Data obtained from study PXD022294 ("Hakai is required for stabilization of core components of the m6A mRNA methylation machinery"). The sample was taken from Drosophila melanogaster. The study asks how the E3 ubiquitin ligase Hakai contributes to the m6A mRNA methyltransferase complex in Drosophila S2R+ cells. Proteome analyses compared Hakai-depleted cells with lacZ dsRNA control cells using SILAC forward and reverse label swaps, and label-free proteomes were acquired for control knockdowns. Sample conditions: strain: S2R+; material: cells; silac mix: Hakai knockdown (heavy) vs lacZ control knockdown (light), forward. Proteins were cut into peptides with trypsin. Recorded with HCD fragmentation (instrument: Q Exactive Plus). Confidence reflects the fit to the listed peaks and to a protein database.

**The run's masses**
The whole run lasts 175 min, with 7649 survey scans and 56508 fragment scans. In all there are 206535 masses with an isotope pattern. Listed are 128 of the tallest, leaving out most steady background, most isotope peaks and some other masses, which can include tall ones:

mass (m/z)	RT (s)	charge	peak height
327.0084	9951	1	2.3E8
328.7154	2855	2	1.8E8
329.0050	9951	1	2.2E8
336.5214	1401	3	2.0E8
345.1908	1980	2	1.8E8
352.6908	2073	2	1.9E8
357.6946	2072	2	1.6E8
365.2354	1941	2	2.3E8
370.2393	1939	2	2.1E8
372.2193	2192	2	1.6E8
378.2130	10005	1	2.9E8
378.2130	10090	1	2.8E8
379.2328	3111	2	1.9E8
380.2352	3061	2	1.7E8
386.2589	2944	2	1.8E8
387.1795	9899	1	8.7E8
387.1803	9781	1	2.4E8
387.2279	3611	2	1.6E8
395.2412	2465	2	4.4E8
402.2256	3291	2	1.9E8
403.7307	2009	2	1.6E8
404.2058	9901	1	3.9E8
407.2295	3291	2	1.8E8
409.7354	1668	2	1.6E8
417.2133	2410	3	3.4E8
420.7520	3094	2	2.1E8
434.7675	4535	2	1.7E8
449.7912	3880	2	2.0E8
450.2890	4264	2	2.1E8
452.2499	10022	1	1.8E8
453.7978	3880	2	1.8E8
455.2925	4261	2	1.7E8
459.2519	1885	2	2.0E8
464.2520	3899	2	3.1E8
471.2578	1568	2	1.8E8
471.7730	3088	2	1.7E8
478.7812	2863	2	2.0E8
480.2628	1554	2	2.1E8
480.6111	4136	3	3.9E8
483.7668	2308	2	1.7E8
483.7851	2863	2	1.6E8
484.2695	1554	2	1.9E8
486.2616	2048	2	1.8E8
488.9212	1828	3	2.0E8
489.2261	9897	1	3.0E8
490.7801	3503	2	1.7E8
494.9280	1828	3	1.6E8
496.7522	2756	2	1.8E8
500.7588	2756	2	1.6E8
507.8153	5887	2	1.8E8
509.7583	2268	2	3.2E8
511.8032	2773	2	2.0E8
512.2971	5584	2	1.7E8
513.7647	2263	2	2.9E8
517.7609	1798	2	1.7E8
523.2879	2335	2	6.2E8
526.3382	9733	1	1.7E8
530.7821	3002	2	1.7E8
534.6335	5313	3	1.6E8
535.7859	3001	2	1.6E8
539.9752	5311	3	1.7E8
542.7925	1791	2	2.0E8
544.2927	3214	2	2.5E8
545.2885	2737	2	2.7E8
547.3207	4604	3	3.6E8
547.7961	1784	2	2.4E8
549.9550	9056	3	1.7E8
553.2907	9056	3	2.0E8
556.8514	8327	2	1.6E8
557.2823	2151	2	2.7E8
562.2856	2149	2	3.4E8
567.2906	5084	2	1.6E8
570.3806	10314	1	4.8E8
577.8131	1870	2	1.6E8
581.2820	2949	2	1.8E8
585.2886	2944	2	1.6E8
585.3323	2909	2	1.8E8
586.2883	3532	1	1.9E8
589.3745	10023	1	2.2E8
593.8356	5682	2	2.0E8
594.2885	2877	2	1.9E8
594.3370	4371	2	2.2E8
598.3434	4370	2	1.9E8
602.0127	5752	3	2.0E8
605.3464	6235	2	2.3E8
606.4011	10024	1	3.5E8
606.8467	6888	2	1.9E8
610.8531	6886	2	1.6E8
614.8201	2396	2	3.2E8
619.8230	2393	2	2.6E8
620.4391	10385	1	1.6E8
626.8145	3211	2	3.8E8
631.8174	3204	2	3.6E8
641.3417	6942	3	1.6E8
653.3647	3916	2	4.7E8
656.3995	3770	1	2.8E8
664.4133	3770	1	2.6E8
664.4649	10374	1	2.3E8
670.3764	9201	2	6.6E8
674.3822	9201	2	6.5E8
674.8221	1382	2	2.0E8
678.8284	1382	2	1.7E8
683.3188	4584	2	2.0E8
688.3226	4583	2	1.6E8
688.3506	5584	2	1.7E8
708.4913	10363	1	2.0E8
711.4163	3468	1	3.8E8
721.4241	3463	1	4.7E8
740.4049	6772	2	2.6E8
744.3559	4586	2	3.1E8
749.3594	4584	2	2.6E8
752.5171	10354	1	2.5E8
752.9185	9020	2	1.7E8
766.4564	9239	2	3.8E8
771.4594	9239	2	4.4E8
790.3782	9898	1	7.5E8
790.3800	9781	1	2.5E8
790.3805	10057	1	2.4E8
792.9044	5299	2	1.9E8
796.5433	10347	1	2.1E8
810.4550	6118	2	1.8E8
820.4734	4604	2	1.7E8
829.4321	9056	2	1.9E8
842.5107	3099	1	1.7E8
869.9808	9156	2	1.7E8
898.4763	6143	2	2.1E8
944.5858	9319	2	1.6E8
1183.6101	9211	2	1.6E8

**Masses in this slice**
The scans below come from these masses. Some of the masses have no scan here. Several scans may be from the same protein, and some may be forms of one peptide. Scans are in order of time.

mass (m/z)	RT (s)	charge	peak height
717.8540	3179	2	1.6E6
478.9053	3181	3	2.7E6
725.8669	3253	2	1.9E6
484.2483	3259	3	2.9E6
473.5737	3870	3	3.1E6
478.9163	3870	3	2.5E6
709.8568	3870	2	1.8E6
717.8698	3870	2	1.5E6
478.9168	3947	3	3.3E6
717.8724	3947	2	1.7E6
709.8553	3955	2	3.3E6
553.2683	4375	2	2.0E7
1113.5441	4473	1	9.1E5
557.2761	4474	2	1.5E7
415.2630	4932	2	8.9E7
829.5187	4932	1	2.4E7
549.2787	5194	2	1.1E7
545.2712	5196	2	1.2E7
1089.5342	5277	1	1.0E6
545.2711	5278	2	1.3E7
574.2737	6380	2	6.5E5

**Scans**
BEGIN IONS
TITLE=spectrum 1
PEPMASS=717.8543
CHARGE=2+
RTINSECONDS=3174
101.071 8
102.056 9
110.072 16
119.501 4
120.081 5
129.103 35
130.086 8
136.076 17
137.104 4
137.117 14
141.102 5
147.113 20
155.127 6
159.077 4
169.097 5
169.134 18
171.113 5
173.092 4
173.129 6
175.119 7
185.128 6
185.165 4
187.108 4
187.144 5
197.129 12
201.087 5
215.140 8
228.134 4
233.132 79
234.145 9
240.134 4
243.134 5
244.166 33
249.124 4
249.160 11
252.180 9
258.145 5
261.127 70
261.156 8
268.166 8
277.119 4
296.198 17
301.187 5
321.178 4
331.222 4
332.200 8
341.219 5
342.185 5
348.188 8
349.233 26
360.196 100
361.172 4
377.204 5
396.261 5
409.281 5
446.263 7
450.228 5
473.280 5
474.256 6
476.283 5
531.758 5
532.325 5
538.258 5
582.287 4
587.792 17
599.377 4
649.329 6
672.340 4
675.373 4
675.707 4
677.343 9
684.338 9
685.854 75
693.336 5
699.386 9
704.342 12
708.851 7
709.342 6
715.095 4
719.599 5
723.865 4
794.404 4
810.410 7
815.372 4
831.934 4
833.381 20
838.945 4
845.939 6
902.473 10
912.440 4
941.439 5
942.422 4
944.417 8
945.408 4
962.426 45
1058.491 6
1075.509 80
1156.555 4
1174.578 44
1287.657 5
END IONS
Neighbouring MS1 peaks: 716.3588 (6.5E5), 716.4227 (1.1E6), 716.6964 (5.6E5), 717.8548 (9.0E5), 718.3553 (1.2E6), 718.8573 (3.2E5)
Identified fragments: y1 +K (147.11); y2 +S (234.15); y3 +N (348.19); y4 +K (476.28); y5 +C[Nethylmaleimide] (704.34); y6 +E (833.38); y7 +E (962.43); y8 +I (1075.51); y8^2+ (538.26); y9 +V (1174.58); y9^2+ (587.79); y10 +L (1287.66); b2 +M[Oxidation]L (261.13); b3 +V (360.20); b4 +I (473.28); y1-H2O (129.10); y1-NH3 (130.09); y6-H2O (815.37); y7-H2O (944.42); y7-NH3 (945.41); y8-NH3 (1058.49); b2-CH4SO (197.13); b3-CH4SO (296.20); b3-H2O (342.19); b4-CH4SO (409.28); a2 (233.13); a3 (332.20); parent-CH4SO^2+ (685.85); parent-H2O^2+ (708.85); parent-NH3^2+ (709.34); int IE-CO (215.14); int IE (243.13); imm(E) (102.06)
Call: M[Oxidation]LVIEEC[Nethylmaleimide]KNSK (firm)
Source protein: T-complex protein 1 subunit epsilon (CCT5, Q7KKI0)

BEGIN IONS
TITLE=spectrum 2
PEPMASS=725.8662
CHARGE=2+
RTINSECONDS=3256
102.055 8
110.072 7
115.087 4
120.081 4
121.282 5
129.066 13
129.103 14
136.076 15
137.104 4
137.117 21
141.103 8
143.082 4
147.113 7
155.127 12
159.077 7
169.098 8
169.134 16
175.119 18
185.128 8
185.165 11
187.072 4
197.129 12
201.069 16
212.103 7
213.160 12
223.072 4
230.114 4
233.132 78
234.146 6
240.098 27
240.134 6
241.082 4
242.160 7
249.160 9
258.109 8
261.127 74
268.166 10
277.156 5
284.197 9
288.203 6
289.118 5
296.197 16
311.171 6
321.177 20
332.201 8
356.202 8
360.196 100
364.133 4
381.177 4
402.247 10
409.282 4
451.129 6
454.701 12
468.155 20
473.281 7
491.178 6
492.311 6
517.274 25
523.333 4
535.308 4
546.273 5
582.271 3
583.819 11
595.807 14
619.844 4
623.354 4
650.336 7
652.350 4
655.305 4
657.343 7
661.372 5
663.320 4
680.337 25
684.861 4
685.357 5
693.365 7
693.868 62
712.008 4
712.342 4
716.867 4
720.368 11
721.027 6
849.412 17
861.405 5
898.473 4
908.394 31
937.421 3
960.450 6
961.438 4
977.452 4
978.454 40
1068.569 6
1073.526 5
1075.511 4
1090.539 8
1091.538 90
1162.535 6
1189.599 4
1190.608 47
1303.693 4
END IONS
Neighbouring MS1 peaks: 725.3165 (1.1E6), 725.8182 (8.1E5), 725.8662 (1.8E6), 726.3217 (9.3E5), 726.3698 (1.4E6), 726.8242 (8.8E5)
Against scan 1, the neutral mass is about 16.02 Da heavier. Shared peaks include that scan's b2, b3 and b4. Shifted by that mass: that scan's y4 to 492.31, y5 to 720.37, y6 to 849.41, y7 to 978.45, y8 to 1091.54.
Identified fragments: y1 +K[Label:13C(6)15N(2)] (155.13); y2 +S (242.16); y3 +N (356.20); y4 +K[Label:13C(6)15N(2)] (492.31); y5 +C[Nethylmaleimide] (720.37); y6 +E (849.41); y7 +E (978.45); y8 +I (1091.54); y8^2+ (546.27); y9 +V (1190.61); y9^2+ (595.81); y10 +L (1303.69); y10^2+ (652.35); b2 +M[Oxidation]L (261.13); b3 +V (360.20); b4 +I (473.28); y1-H2O (137.12); y7-H2O (960.45); y8-H2O (1073.53); b2-CH4SO (197.13); b3-CH4SO (296.20); b4-CH4SO (409.28); a2 (233.13); a3 (332.20); parent-CH4SO^2+ (693.87); parent-H2O^2+ (716.87); int LV-CO (185.17); int LV (213.16); imm(E) (102.06)
Call: M[Oxidation]LVIEEC[Nethylmaleimide]K[Label:13C(6)15N(2)]NSK[Label:13C(6)15N(2)] (firm)
Source protein: T-complex protein 1 subunit epsilon (CCT5, Q7KKI0)

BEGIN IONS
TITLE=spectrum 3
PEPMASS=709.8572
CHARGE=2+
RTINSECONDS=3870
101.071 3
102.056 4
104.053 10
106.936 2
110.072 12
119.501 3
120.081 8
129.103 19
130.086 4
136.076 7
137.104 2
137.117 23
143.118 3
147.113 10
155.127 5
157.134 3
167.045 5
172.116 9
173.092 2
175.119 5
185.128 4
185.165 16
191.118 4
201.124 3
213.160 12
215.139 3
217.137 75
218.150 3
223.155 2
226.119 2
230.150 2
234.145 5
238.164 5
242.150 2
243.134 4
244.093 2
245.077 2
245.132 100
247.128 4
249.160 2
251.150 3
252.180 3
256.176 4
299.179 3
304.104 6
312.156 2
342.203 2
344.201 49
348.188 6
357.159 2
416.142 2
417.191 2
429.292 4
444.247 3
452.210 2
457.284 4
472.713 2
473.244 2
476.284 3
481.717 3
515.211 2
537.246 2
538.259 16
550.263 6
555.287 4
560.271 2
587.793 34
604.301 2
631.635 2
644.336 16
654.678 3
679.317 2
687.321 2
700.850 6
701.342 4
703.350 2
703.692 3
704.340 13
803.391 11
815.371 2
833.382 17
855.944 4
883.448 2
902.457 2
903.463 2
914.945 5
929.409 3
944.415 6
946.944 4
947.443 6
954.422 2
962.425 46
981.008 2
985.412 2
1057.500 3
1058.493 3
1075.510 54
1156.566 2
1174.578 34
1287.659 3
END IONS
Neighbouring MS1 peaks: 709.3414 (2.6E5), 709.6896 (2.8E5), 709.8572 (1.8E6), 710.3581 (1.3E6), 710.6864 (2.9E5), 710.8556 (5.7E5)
Relative to scan 1, this peptide measures about 15.99 Da lighter. The peaks in common include scan 1's y5, y6, y7, y8, y8^2+, y9, y9^2+ and y10. Moved by the same mass: scan 1's b2 to 245.13, b3 to 344.20, b4 to 457.28.
Identified fragments: y1 +K (147.11); y2 +S (234.15); y3 +N (348.19); y4 +K (476.28); y5 +C[Nethylmaleimide] (704.34); y6 +E (833.38); y6^2+ (417.19); y7 +E (962.43); y7^2+ (481.72); y8 +I (1075.51); y8^2+ (538.26); y9 +V (1174.58); y9^2+ (587.79); y10 +L (1287.66); y10^2+ (644.34); b2 +ML (245.13); b3 +V (344.20); b4 +I (457.28); y1-H2O (129.10); y1-NH3 (130.09); y6-H2O (815.37); y7-H2O (944.42); y7-H2O^2+ (472.71); y8-H2O (1057.50); y8-NH3 (1058.49); y9-H2O (1156.57); a2 (217.14); a4 (429.29); parent-H2O^2+ (700.85); parent-NH3^2+ (701.34); int LV-CO (185.17); int LV (213.16); int IE-CO (215.14); int IE (243.13); int VIE (342.20); int C[Nethylmaleimide]K (357.16); imm(E) (102.06); imm(M) (104.05)
Call: MLVIEEC[Nethylmaleimide]KNSK (firm)
Source protein: T-complex protein 1 subunit epsilon (CCT5, Q7KKI0)

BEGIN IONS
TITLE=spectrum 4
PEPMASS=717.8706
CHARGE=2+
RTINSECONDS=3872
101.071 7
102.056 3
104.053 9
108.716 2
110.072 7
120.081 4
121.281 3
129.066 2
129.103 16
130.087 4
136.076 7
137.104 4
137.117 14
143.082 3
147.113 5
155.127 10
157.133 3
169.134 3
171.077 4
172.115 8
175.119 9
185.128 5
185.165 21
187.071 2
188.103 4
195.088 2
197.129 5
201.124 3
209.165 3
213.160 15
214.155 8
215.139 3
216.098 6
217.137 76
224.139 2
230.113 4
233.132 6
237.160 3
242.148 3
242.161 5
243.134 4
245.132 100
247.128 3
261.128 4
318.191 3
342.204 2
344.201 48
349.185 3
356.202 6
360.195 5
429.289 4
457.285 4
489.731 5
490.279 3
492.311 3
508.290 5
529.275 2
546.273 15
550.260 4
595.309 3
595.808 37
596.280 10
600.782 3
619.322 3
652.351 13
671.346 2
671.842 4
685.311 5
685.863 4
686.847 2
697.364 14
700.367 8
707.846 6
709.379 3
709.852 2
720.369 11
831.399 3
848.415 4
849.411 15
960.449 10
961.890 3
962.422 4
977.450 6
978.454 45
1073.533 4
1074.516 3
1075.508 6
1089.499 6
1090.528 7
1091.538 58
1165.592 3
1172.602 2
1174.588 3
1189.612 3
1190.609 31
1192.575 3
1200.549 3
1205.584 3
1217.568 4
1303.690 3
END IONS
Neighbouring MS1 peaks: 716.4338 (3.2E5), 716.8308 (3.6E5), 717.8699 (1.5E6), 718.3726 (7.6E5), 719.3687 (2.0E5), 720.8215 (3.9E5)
Against scan 2, this peptide measures about 15.99 Da lighter. The peaks in common include that scan's y6, y7, y8, y8^2+, y9, y9^2+, y10 and y10^2+. Moved by the same mass: scan 2's b2 to 245.13, b3 to 344.20, b4 to 457.29.
Identified fragments: y1 +K[Label:13C(6)15N(2)] (155.13); y2 +S (242.16); y3 +N (356.20); y4 +K[Label:13C(6)15N(2)] (492.31); y5 +C[Nethylmaleimide] (720.37); y6 +E (849.41); y7 +E (978.45); y7^2+ (489.73); y8 +I (1091.54); y8^2+ (546.27); y9 +V (1190.61); y9^2+ (595.81); y10 +L (1303.69); y10^2+ (652.35); b2 +ML (245.13); b3 +V (344.20); b4 +I (457.29); y1-H2O (137.12); y6-H2O (831.40); y7-H2O (960.45); y8-H2O (1073.53); y8-NH3 (1074.52); y9-H2O (1172.60); b6-H2O (697.36); a2 (217.14); a4 (429.29); int LV-CO (185.17); int LV (213.16); int IE-CO (215.14); int IE (243.13); int VIE (342.20); imm(E) (102.06); imm(M) (104.05)
Call: MLVIEEC[Nethylmaleimide]K[Label:13C(6)15N(2)]NSK[Label:13C(6)15N(2)] (firm)
Source protein: T-complex protein 1 subunit epsilon (CCT5, Q7KKI0)

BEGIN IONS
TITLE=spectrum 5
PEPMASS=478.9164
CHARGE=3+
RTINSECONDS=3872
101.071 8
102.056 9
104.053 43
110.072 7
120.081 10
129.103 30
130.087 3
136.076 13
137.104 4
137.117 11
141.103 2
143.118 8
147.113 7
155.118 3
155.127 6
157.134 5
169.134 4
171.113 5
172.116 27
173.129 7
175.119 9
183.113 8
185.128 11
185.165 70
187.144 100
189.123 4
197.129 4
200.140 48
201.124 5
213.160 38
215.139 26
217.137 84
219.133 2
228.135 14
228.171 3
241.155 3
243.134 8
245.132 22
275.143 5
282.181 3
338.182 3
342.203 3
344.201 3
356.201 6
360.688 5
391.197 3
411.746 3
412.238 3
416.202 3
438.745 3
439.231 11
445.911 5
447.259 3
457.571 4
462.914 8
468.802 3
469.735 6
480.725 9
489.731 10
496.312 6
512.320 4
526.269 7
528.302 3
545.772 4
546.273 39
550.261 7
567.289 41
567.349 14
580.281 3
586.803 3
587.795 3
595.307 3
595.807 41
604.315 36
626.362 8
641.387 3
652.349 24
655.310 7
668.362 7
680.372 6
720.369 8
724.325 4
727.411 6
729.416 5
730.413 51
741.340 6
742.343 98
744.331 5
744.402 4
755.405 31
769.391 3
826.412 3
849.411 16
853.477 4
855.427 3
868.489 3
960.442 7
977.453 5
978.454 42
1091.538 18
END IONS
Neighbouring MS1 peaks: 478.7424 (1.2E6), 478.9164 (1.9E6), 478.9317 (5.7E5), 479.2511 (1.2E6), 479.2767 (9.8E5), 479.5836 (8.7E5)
The same neutral mass as scan 4, in a different charge state and at about the same time. The peaks in common include that scan's y5, y6, y7, y7^2+, y8, y8^2+, y9^2+ and y10^2+.
Identified fragments: y1 +K[Label:13C(6)15N(2)] (155.13); y3 +NS (356.20); y5 +C[Nethylmaleimide]K[Label:13C(6)15N(2)] (720.37); y5^2+ (360.69); y6 +E (849.41); y7 +E (978.45); y7^2+ (489.73); y8 +I (1091.54); y8^2+ (546.27); y9^2+ +V (595.81); y10^2+ +L (652.35); b2 +ML (245.13); b3 +V (344.20); y1-H2O (137.12); y6-H2O^2+ (416.20); y7-H2O (960.44); y7-H2O^2+ (480.73); y9-H2O^2+ (586.80); a2 (217.14); int VIE (342.20); imm(E) (102.06); imm(M) (104.05)
Call: MLVIEEC[Nethylmaleimide]K[Label:13C(6)15N(2)]NSK[Label:13C(6)15N(2)] (firm)
Source protein: T-complex protein 1 subunit epsilon (CCT5, Q7KKI0)

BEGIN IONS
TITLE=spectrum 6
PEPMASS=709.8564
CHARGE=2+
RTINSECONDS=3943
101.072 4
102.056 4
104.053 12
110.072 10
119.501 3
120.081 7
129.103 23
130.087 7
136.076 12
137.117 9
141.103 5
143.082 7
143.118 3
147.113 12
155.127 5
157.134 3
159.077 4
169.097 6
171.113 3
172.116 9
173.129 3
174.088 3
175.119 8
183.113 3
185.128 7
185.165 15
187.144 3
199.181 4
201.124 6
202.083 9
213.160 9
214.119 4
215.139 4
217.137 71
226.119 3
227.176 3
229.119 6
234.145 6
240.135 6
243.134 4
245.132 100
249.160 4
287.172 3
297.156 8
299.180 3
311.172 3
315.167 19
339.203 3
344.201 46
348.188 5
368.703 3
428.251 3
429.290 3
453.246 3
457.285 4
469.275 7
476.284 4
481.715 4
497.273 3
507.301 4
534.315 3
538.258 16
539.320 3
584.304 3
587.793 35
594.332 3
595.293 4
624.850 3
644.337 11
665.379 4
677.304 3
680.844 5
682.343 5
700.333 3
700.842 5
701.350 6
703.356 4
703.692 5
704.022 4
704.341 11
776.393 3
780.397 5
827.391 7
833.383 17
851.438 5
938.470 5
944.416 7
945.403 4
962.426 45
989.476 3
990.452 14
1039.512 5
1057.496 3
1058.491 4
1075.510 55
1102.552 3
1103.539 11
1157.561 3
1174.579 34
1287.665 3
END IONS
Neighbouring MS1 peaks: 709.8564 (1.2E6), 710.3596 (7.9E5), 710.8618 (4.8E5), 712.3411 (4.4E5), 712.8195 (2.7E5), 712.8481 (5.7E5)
Same precursor as scan 3. Recurring here: scan 3's y7, y7^2+, y8, y8^2+, y9, y9^2+, y10 and y10^2+.
Identified fragments: y1 +K (147.11); y2 +S (234.15); y3 +N (348.19); y4 +K (476.28); y5 +C[Nethylmaleimide] (704.34); y6 +E (833.38); y7 +E (962.43); y7^2+ (481.72); y8 +I (1075.51); y8^2+ (538.26); y9 +V (1174.58); y9^2+ (587.79); y10 +L (1287.67); y10^2+ (644.34); b2 +ML (245.13); b3 +V (344.20); b4 +I (457.29); y1-H2O (129.10); y1-NH3 (130.09); y7-H2O (944.42); y7-NH3 (945.40); y8-H2O (1057.50); y8-NH3 (1058.49); y9-NH3 (1157.56); a2 (217.14); a4 (429.29); int NS-CO (174.09); int LV-CO (185.17); int NS (202.08); int LV (213.16); int IE-CO (215.14); int IE (243.13); imm(E) (102.06); imm(M) (104.05)
Call: MLVIEEC[Nethylmaleimide]KNSK (firm)
Source protein: T-complex protein 1 subunit epsilon (CCT5, Q7KKI0)

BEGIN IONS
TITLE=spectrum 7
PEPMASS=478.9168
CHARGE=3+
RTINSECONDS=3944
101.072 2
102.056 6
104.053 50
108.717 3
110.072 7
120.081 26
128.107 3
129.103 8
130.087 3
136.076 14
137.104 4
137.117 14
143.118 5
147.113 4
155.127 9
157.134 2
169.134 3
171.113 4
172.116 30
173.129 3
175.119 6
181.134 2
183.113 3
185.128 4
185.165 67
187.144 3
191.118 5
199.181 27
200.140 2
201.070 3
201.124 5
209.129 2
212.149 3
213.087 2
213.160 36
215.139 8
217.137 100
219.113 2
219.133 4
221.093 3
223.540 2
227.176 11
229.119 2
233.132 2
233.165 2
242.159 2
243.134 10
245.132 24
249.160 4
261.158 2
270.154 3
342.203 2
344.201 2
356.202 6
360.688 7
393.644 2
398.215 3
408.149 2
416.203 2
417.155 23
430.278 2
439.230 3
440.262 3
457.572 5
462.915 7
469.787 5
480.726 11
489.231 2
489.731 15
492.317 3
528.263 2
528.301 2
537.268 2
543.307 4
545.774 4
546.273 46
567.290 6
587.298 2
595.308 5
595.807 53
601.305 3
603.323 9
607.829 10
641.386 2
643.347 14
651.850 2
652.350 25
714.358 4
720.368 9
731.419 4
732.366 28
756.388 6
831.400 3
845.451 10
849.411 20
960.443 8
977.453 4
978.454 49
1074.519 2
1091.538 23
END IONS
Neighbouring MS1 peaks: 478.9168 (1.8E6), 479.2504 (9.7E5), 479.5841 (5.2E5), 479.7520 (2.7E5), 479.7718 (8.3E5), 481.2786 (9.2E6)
Same precursor as scan 5. Recurring here: that scan's y5^2+, y6, y7, y7^2+, y8, y8^2+, y9^2+ and y10^2+.
Identified fragments: y1 +K[Label:13C(6)15N(2)] (155.13); y2 +S (242.16); y3 +N (356.20); y4 +K[Label:13C(6)15N(2)] (492.32); y5 +C[Nethylmaleimide] (720.37); y5^2+ (360.69); y6 +E (849.41); y7 +E (978.45); y7^2+ (489.73); y8 +I (1091.54); y8^2+ (546.27); y9^2+ +V (595.81); y10^2+ +L (652.35); b2 +ML (245.13); b3 +V (344.20); y1-H2O (137.12); y6-H2O (831.40); y6-H2O^2+ (416.20); y7-H2O (960.44); y7-H2O^2+ (480.73); y8-NH3 (1074.52); y8-H2O^2+ (537.27); y9-NH3^2+ (587.30); y10-H2O^2+ (643.35); a2 (217.14); int LV-CO (185.17); int LV (213.16); int IE-CO (215.14); int IE (243.13); int VIE (342.20); imm(E) (102.06); imm(M) (104.05)
Call: MLVIEEC[Nethylmaleimide]K[Label:13C(6)15N(2)]NSK[Label:13C(6)15N(2)] (firm)
Source protein: T-complex protein 1 subunit epsilon (CCT5, Q7KKI0)

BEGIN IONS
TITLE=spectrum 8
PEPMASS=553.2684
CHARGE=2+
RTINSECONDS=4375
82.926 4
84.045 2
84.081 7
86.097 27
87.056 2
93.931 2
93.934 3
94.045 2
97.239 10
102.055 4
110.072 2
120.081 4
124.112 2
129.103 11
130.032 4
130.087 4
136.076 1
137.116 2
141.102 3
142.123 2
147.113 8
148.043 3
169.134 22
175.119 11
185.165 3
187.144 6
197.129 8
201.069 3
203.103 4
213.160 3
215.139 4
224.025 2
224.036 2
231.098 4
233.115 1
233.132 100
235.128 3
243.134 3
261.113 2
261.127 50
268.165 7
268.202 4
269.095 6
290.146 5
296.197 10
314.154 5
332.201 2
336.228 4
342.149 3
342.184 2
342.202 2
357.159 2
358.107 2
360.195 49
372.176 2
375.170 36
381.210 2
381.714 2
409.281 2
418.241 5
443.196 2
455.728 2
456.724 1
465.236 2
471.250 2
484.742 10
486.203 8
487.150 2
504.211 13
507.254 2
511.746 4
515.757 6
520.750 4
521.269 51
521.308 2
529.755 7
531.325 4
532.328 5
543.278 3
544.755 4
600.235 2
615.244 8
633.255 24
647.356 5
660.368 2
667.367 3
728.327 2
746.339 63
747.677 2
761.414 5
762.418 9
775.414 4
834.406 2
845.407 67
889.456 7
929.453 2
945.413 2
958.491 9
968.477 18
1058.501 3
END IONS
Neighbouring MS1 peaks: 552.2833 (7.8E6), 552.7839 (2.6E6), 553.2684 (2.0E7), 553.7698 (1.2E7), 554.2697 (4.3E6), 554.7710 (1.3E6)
Relative to scan 1, the neutral mass is about 329.17 Da lighter. Shared peaks include scan 1's b2, b3 and y1. Shifted by that mass: that scan's y5 to 375.17 (y2 here), y6 to 504.21 (y3 here), y7 to 633.26 (y4 here), y8 to 746.34 (y5 here), y9 to 845.41 (y6 here).
Identified fragments: y1 +K (147.11); y2 +C[Nethylmaleimide] (375.17); y3 +E (504.21); y4 +E (633.26); y5 +I (746.34); y6 +V (845.41); y7 +L (958.49); b2 +M[Oxidation]L (261.13); b3 +V (360.20); y1-H2O (129.10); y1-NH3 (130.09); y2-H2O (357.16); y3-H2O (486.20); y4-H2O (615.24); y5-H2O (728.33); b2-CH4SO (197.13); b3-CH4SO (296.20); b3-H2O (342.18); b4-CH4SO (409.28); b6-CH4SO (667.37); a2 (233.13); a3 (332.20); parent-CH4SO^2+ (521.27); parent-NH3^2+ (544.76); int LV-CO (185.17); int LV (213.16); int IE-CO (215.14); int IE (243.13); int VIE (342.20); int EC[Nethylmaleimide] (358.11); int IEE (372.18); int EEC[Nethylmaleimide] (487.15); int IEEC[Nethylmaleimide] (600.24); imm(E-H2O) (84.05); imm(K-NH3) (84.08); imm(L/I) (86.10); imm(E) (102.06)
Call: M[Oxidation]LVIEEC[Nethylmaleimide]K (firm)
Source protein: T-complex protein 1 subunit epsilon (CCT5, Q7KKI0)
Another precursor seems to contribute: C[Nethylmaleimide]ITELKDR (2+, m/z 551.78): y1 (175.12); y2 (290.15); b2 (342.15); y3 (418.24); b3 (443.20); y4 (531.33); y5 (660.37); y6 (761.41)

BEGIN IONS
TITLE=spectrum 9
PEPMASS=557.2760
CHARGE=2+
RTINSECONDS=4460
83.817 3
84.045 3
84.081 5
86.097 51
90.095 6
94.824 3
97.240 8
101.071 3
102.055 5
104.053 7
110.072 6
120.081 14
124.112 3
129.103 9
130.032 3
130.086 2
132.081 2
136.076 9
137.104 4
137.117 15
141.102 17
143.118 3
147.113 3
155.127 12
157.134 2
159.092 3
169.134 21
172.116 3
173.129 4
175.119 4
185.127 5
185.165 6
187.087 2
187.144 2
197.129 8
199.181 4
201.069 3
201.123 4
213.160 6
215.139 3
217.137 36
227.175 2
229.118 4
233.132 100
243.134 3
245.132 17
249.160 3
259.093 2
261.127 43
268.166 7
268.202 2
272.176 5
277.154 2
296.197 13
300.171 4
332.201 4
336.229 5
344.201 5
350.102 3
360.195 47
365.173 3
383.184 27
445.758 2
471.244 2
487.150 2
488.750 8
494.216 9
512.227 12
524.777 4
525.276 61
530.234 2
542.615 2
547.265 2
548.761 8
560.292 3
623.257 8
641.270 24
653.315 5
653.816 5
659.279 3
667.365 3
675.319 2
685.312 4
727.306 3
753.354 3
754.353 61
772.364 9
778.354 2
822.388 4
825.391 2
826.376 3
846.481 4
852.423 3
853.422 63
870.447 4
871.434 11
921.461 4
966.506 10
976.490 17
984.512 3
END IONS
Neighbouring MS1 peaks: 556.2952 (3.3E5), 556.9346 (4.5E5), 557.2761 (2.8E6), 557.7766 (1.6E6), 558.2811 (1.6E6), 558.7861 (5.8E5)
Against scan 8, this peptide measures about 8.02 Da heavier. The peaks in common include that scan's b2 and b3. Moved by the same mass: that scan's y1 to 155.13, y2 to 383.18, y3 to 512.23, y4 to 641.27, y5 to 754.35.
Identified fragments: y1 +K[Label:13C(6)15N(2)] (155.13); y2 +C[Nethylmaleimide] (383.18); y3 +E (512.23); y4 +E (641.27); y5 +I (754.35); y6 +V (853.42); y7 +L (966.51); b2 +M[Oxidation]L (261.13); b3 +V (360.20); y1-H2O (137.12); y2-H2O (365.17); y3-H2O (494.22); y4-H2O (623.26); b2-CH4SO (197.13); b3-CH4SO (296.20); b6-CH4SO (667.37); a2 (233.13); a3 (332.20); parent-CH4SO^2+ (525.28); parent-NH3^2+ (548.76); int LV-CO (185.17); int LV (213.16); int IE-CO (215.14); int IE (243.13); int EE (259.09); int VIEE (471.24); int EEC[Nethylmaleimide] (487.15); imm(E-H2O) (84.05); imm(L/I) (86.10); imm(E) (102.06); imm(M) (104.05)
Call: M[Oxidation]LVIEEC[Nethylmaleimide]K[Label:13C(6)15N(2)] (firm)
Source protein: T-complex protein 1 subunit epsilon (CCT5, Q7KKI0)

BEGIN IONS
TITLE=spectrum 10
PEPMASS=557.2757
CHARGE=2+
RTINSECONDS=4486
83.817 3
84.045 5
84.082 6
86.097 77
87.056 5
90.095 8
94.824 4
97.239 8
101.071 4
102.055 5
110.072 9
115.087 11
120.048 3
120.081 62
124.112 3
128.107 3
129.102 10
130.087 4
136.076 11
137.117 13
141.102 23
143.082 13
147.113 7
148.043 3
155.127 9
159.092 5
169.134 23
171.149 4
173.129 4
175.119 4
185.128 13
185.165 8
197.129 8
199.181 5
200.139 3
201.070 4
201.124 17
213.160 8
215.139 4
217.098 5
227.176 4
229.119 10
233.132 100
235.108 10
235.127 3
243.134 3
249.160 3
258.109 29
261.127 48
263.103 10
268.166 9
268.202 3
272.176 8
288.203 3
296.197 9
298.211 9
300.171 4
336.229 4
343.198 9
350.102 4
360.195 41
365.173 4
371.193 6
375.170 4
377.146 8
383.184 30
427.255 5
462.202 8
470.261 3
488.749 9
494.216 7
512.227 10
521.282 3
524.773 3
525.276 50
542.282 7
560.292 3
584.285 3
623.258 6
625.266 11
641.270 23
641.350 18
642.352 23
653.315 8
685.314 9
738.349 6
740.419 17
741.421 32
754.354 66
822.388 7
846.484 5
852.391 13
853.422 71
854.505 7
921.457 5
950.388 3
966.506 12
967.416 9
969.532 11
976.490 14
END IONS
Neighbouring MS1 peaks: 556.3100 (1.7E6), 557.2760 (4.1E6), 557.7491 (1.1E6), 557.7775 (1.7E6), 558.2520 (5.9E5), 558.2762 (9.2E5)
The same precursor as scan 9 and at about the same time. Shared peaks include scan 9's b3, y1, y2, y3, y4, y5, y6 and y7.
Identified fragments: y1 +K[Label:13C(6)15N(2)] (155.13); y2 +C[Nethylmaleimide] (383.18); y3 +E (512.23); y4 +E (641.27); y5 +I (754.35); y6 +V (853.42); y7 +L (966.51); b2 +M[Oxidation]L (261.13); b3 +V (360.20); y1-H2O (137.12); y2-H2O (365.17); y3-H2O (494.22); y4-H2O (623.26); b2-CH4SO (197.13); b3-CH4SO (296.20); a1 (120.05); a2 (233.13); parent-CH4SO^2+ (525.28); imm(E-H2O) (84.05); imm(L/I) (86.10); imm(E) (102.06)
Call: M[Oxidation]LVIEEC[Nethylmaleimide]K[Label:13C(6)15N(2)] (firm)
Source protein: T-complex protein 1 subunit epsilon (CCT5, Q7KKI0)

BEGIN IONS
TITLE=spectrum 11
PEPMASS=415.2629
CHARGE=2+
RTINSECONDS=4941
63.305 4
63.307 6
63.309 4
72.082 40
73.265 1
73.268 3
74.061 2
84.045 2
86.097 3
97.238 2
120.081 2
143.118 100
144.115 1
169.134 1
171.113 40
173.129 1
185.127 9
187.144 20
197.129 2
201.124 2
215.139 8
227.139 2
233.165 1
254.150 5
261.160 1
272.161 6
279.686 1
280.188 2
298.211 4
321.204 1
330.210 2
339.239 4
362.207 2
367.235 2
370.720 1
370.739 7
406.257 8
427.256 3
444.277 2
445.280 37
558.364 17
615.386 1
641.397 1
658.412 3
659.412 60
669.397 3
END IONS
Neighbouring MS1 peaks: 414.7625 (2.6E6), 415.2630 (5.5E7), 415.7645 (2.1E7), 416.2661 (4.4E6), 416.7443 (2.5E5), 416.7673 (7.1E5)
Identified fragments: y1 +R[Label:13C(6)15N(4)] (185.13); y2 +L (298.21); y3 +F (445.28); y4 +I (558.36); y4^2+ (279.69); y5 +T (659.41); y5^2+ (330.21); b2 +AV (171.11); b3 +T (272.16); y5-H2O (641.40); y5-H2O^2+ (321.20); y6-H2O^2+ (370.74); b3-H2O (254.15); b4-H2O (367.24); a2 (143.12); parent-H2O^2+ (406.26); int VT-CO (173.13); int TI-CO (187.14); int TI-H2O (197.13); int VT (201.12); int TI (215.14); int IF-CO (233.17); int IF (261.16); int TIF (362.21); imm(V) (72.08); imm(T) (74.06); imm(L/I) (86.10); imm(F) (120.08)
Call: AVTIFLR[Label:13C(6)15N(4)] (firm)
Source protein: T-complex protein 1 subunit epsilon (CCT5, Q7KKI0)

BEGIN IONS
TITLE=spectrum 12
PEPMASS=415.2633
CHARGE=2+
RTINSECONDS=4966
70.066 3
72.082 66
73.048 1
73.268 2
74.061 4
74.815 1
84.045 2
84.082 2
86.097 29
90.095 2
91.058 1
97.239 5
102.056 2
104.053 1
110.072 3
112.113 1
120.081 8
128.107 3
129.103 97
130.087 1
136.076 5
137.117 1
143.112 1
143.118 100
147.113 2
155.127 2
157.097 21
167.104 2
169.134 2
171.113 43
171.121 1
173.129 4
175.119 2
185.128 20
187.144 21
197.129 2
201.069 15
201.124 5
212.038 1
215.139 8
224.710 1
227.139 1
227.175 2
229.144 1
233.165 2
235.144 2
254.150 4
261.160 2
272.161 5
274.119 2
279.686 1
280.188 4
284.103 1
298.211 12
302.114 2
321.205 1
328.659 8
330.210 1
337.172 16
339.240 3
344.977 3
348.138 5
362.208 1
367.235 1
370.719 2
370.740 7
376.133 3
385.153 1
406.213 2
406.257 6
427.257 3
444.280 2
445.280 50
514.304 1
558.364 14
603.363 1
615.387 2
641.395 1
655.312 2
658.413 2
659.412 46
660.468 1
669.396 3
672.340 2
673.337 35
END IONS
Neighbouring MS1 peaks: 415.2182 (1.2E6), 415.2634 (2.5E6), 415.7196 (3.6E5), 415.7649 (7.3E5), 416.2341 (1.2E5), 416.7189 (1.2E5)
Same precursor as scan 11 and at about the same time. Recurring here: that scan's b3, y1, y2, y3, y4, y4^2+, y5 and y5^2+.
Identified fragments: y1 +R[Label:13C(6)15N(4)] (185.13); y2 +L (298.21); y3 +F (445.28); y4 +I (558.36); y4^2+ (279.69); y5 +T (659.41); y5^2+ (330.21); b2 +AV (171.11); b3 +T (272.16); y5-H2O (641.40); y5-H2O^2+ (321.21); y6-H2O^2+ (370.74); b3-H2O (254.15); b4-H2O (367.24); b5-H2O (514.30); a2 (143.12); parent-H2O^2+ (406.26); int VT-CO (173.13); int TI-CO (187.14); int TI-H2O (197.13); int VT (201.12); int TI (215.14); int IF-CO (233.17); int IF (261.16); int TIF (362.21); imm(V) (72.08); imm(T) (74.06); imm(L/I) (86.10); imm(F) (120.08)
Call: AVTIFLR[Label:13C(6)15N(4)] (firm)
Source protein: T-complex protein 1 subunit epsilon (CCT5, Q7KKI0)

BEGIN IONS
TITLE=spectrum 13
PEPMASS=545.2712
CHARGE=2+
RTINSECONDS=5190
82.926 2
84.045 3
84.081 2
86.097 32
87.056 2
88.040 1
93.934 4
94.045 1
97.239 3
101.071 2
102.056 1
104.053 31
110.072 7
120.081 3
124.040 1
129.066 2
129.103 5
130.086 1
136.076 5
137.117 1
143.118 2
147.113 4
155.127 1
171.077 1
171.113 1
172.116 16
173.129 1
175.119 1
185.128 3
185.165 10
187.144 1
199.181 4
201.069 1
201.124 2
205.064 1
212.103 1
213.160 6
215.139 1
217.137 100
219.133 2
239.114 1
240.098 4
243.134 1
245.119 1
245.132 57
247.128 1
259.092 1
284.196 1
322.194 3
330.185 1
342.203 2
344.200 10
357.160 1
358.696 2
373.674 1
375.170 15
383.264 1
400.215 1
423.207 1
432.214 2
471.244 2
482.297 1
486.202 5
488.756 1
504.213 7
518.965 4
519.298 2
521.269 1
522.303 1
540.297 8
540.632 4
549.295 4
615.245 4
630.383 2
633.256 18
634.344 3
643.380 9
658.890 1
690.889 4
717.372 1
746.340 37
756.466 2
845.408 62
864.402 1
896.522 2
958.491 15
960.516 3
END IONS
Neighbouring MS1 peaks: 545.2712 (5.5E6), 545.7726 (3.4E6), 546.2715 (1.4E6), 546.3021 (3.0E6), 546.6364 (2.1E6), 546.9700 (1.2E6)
Against scan 8, this peptide measures about 15.99 Da lighter. The peaks in common include scan 8's y1, y2, y3, y4, y5, y6 and y7. Shifted by that mass: scan 8's b2 to 245.13, b3 to 344.20.
Identified fragments: y1 +K (147.11); y2 +C[Nethylmaleimide] (375.17); y3 +E (504.21); y4 +E (633.26); y5 +I (746.34); y5^2+ (373.67); y6 +V (845.41); y6^2+ (423.21); y7 +L (958.49); b2 +ML (245.13); b3 +V (344.20); y1-H2O (129.10); y1-NH3 (130.09); y2-H2O (357.16); y3-H2O (486.20); y4-H2O (615.25); a2 (217.14); int LV-CO (185.17); int LV (213.16); int IE-CO (215.14); int IE (243.13); int EE (259.09); int VIE (342.20); int VIEE (471.24); imm(E-H2O) (84.05); imm(K-NH3) (84.08); imm(L/I) (86.10); imm(E) (102.06); imm(M) (104.05)
Call: MLVIEEC[Nethylmaleimide]K (firm)
Source protein: T-complex protein 1 subunit epsilon (CCT5, Q7KKI0)

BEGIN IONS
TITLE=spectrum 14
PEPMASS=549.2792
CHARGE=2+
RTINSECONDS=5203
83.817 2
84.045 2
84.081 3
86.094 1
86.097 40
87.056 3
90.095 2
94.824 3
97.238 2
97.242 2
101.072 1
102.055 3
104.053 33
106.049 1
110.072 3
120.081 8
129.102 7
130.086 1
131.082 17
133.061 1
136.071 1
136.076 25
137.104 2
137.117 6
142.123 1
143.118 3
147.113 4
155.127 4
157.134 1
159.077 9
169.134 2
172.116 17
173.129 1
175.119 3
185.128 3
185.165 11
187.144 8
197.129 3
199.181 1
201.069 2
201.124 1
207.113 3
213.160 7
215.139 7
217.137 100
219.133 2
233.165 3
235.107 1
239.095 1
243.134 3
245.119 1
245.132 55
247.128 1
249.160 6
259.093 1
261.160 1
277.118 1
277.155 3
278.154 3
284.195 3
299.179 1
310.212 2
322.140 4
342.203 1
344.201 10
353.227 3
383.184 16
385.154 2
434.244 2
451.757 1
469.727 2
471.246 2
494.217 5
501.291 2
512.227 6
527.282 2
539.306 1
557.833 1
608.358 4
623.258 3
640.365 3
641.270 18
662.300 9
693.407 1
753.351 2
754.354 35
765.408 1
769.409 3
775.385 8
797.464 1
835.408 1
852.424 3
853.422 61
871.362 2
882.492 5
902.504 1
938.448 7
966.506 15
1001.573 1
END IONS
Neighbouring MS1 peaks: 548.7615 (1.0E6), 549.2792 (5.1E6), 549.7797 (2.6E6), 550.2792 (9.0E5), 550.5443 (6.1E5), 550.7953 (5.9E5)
Compared with scan 13, the neutral mass is about 8.02 Da heavier. Recurring here: scan 13's b2 and b3. Moved by the same mass: that scan's y1 to 155.13, y2 to 383.18, y3 to 512.23, y4 to 641.27, y5 to 754.35.
Identified fragments: y1 +K[Label:13C(6)15N(2)] (155.13); y2 +C[Nethylmaleimide] (383.18); y3 +E (512.23); y4 +E (641.27); y5 +I (754.35); y6 +V (853.42); y7 +L (966.51); b2 +ML (245.13); b3 +V (344.20); y1-H2O (137.12); y3-H2O (494.22); y4-H2O (623.26); y6-H2O (835.41); a2 (217.14); int LV-CO (185.17); int LV (213.16); int IE-CO (215.14); int IE (243.13); int EE (259.09); int VIE (342.20); int VIEE (471.25); imm(E-H2O) (84.05); imm(L/I) (86.10); imm(E) (102.06); imm(M) (104.05)
Call: MLVIEEC[Nethylmaleimide]K[Label:13C(6)15N(2)] (firm)
Source protein: T-complex protein 1 subunit epsilon (CCT5, Q7KKI0)

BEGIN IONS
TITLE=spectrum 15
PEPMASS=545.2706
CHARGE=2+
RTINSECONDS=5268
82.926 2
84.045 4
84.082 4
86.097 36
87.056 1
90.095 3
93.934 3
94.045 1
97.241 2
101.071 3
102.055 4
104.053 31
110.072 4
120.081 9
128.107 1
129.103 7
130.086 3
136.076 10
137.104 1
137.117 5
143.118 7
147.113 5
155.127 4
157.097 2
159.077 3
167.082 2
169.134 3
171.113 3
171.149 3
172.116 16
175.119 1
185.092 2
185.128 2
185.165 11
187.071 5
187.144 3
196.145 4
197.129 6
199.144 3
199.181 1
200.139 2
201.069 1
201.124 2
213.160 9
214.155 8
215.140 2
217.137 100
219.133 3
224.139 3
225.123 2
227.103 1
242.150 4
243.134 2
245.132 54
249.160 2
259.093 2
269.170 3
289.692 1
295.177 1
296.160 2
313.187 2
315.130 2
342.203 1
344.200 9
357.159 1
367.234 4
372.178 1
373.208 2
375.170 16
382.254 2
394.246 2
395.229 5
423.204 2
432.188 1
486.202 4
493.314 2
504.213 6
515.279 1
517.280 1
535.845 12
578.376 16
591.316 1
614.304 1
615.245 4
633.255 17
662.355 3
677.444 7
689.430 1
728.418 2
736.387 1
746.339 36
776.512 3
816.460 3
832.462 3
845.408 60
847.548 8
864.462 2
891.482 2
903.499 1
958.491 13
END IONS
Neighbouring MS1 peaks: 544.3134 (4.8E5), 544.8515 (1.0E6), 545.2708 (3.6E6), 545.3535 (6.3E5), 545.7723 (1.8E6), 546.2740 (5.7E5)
The same precursor as scan 13. Shared peaks include scan 13's y1, y2, y3, y4, y5, y6, y6^2+ and y7.
Identified fragments: y1 +K (147.11); y2 +C[Nethylmaleimide] (375.17); y3 +E (504.21); y4 +E (633.26); y5 +I (746.34); y6 +V (845.41); y6^2+ (423.20); y7 +L (958.49); b2 +ML (245.13); b3 +V (344.20); y1-H2O (129.10); y1-NH3 (130.09); y2-H2O (357.16); y3-H2O (486.20); y4-H2O (615.25); a2 (217.14); int LV-CO (185.17); int LV (213.16); int IE-CO (215.14); int IE-H2O (225.12); int IE (243.13); int EE (259.09); int VIE (342.20); int IEE (372.18); imm(E-H2O) (84.05); imm(K-NH3) (84.08); imm(L/I) (86.10); imm(E) (102.06); imm(M) (104.05)
Call: MLVIEEC[Nethylmaleimide]K (firm)
Source protein: T-complex protein 1 subunit epsilon (CCT5, Q7KKI0)
Another precursor seems to contribute: DAAGIAMEAIK (2+, m/z 545.29): b2 (187.07); b4 (315.13); y5 (591.32); y6 (662.36); y8 (832.46); y9 (903.50)

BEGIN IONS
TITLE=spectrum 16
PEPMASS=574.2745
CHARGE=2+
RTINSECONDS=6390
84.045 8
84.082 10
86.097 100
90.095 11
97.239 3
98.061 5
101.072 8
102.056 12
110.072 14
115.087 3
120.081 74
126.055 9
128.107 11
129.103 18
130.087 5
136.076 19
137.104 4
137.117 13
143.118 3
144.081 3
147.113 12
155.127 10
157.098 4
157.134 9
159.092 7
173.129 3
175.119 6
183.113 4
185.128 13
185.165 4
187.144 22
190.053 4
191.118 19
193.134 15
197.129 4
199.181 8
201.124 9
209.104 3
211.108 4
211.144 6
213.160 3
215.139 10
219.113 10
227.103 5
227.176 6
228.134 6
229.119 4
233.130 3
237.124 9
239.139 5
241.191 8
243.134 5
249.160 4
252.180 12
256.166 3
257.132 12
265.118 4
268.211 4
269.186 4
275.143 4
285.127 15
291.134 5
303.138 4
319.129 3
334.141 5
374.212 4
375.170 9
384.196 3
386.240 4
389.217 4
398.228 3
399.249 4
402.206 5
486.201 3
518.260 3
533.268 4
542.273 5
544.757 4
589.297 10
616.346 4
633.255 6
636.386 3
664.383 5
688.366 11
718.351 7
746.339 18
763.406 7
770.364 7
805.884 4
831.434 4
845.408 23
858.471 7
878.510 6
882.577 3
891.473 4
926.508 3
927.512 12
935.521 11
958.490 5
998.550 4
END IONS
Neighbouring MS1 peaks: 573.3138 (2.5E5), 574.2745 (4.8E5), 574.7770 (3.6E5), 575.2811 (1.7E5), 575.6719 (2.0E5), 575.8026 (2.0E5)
Relative to scan 8, the neutral mass is about 42.01 Da heavier. The peaks in common include scan 8's y1, y2, y4, y5, y6 and y7. Shifted by that mass: scan 8's b2 to 303.14, b3 to 402.21.
Identified fragments: y1 +K (147.11); y2 +C[Nethylmaleimide] (375.17); y4 +EE (633.26); y5 +I (746.34); y6 +V (845.41); y7 +L (958.49); b1 +[Acetyl]-M[Oxidation] (190.05); b2 +L (303.14); b3 +V (402.21); y1-H2O (129.10); y1-NH3 (130.09); y3-H2O (486.20); b2-CH4SO (239.14); b2-H2O (285.13); b3-H2O (384.20); a2 (275.14); a3 (374.21); parent-CH4SO^2+ (542.27); imm(E-H2O) (84.05); imm(K-NH3) (84.08); imm(L/I) (86.10); imm(E) (102.06)
Call: [Acetyl]-M[Oxidation]LVIEEC[Nethylmaleimide]K (good)
Source protein: T-complex protein 1 subunit epsilon (CCT5, Q7KKI0)

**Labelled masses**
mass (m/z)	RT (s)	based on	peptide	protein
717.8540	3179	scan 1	M[Oxidation]LVIEEC[Nethylmaleimide]KNSK	CCT5
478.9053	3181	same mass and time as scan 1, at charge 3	M[Oxidation]LVIEEC[Nethylmaleimide]KNSK	CCT5
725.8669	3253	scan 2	M[Oxidation]LVIEEC[Nethylmaleimide]K[Label:13C(6)15N(2)]NSK[Label:13C(6)15N(2)]	CCT5
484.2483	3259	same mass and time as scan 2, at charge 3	M[Oxidation]LVIEEC[Nethylmaleimide]K[Label:13C(6)15N(2)]NSK[Label:13C(6)15N(2)]	CCT5
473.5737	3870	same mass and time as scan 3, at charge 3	MLVIEEC[Nethylmaleimide]KNSK	CCT5
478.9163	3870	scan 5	MLVIEEC[Nethylmaleimide]K[Label:13C(6)15N(2)]NSK[Label:13C(6)15N(2)]	CCT5
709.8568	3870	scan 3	MLVIEEC[Nethylmaleimide]KNSK	CCT5
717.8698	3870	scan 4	MLVIEEC[Nethylmaleimide]K[Label:13C(6)15N(2)]NSK[Label:13C(6)15N(2)]	CCT5
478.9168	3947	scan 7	MLVIEEC[Nethylmaleimide]K[Label:13C(6)15N(2)]NSK[Label:13C(6)15N(2)]	CCT5
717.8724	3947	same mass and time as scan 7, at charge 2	MLVIEEC[Nethylmaleimide]K[Label:13C(6)15N(2)]NSK[Label:13C(6)15N(2)]	CCT5
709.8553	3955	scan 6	MLVIEEC[Nethylmaleimide]KNSK	CCT5
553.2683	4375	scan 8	M[Oxidation]LVIEEC[Nethylmaleimide]K	CCT5
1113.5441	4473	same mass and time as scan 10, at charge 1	M[Oxidation]LVIEEC[Nethylmaleimide]K[Label:13C(6)15N(2)]	CCT5
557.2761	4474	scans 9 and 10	M[Oxidation]LVIEEC[Nethylmaleimide]K[Label:13C(6)15N(2)]	CCT5
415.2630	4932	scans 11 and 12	AVTIFLR[Label:13C(6)15N(4)]	CCT5
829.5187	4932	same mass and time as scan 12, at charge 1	AVTIFLR[Label:13C(6)15N(4)]	CCT5
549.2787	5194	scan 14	MLVIEEC[Nethylmaleimide]K[Label:13C(6)15N(2)]	CCT5
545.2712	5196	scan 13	MLVIEEC[Nethylmaleimide]K	CCT5
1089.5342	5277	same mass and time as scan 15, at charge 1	MLVIEEC[Nethylmaleimide]K	CCT5
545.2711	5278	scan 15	MLVIEEC[Nethylmaleimide]K	CCT5
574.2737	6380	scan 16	[Acetyl]-M[Oxidation]LVIEEC[Nethylmaleimide]K	CCT5

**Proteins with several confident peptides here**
- Scans 1, 2, 3, 4, 5, 6, 7, 8, 9, 10, 11, 12, 13, 14, 15 and 16: 3 peptides of T-complex protein 1 subunit epsilon (CCT5, Q7KKI0). These scans cover residues 372-389 of its 542 residues.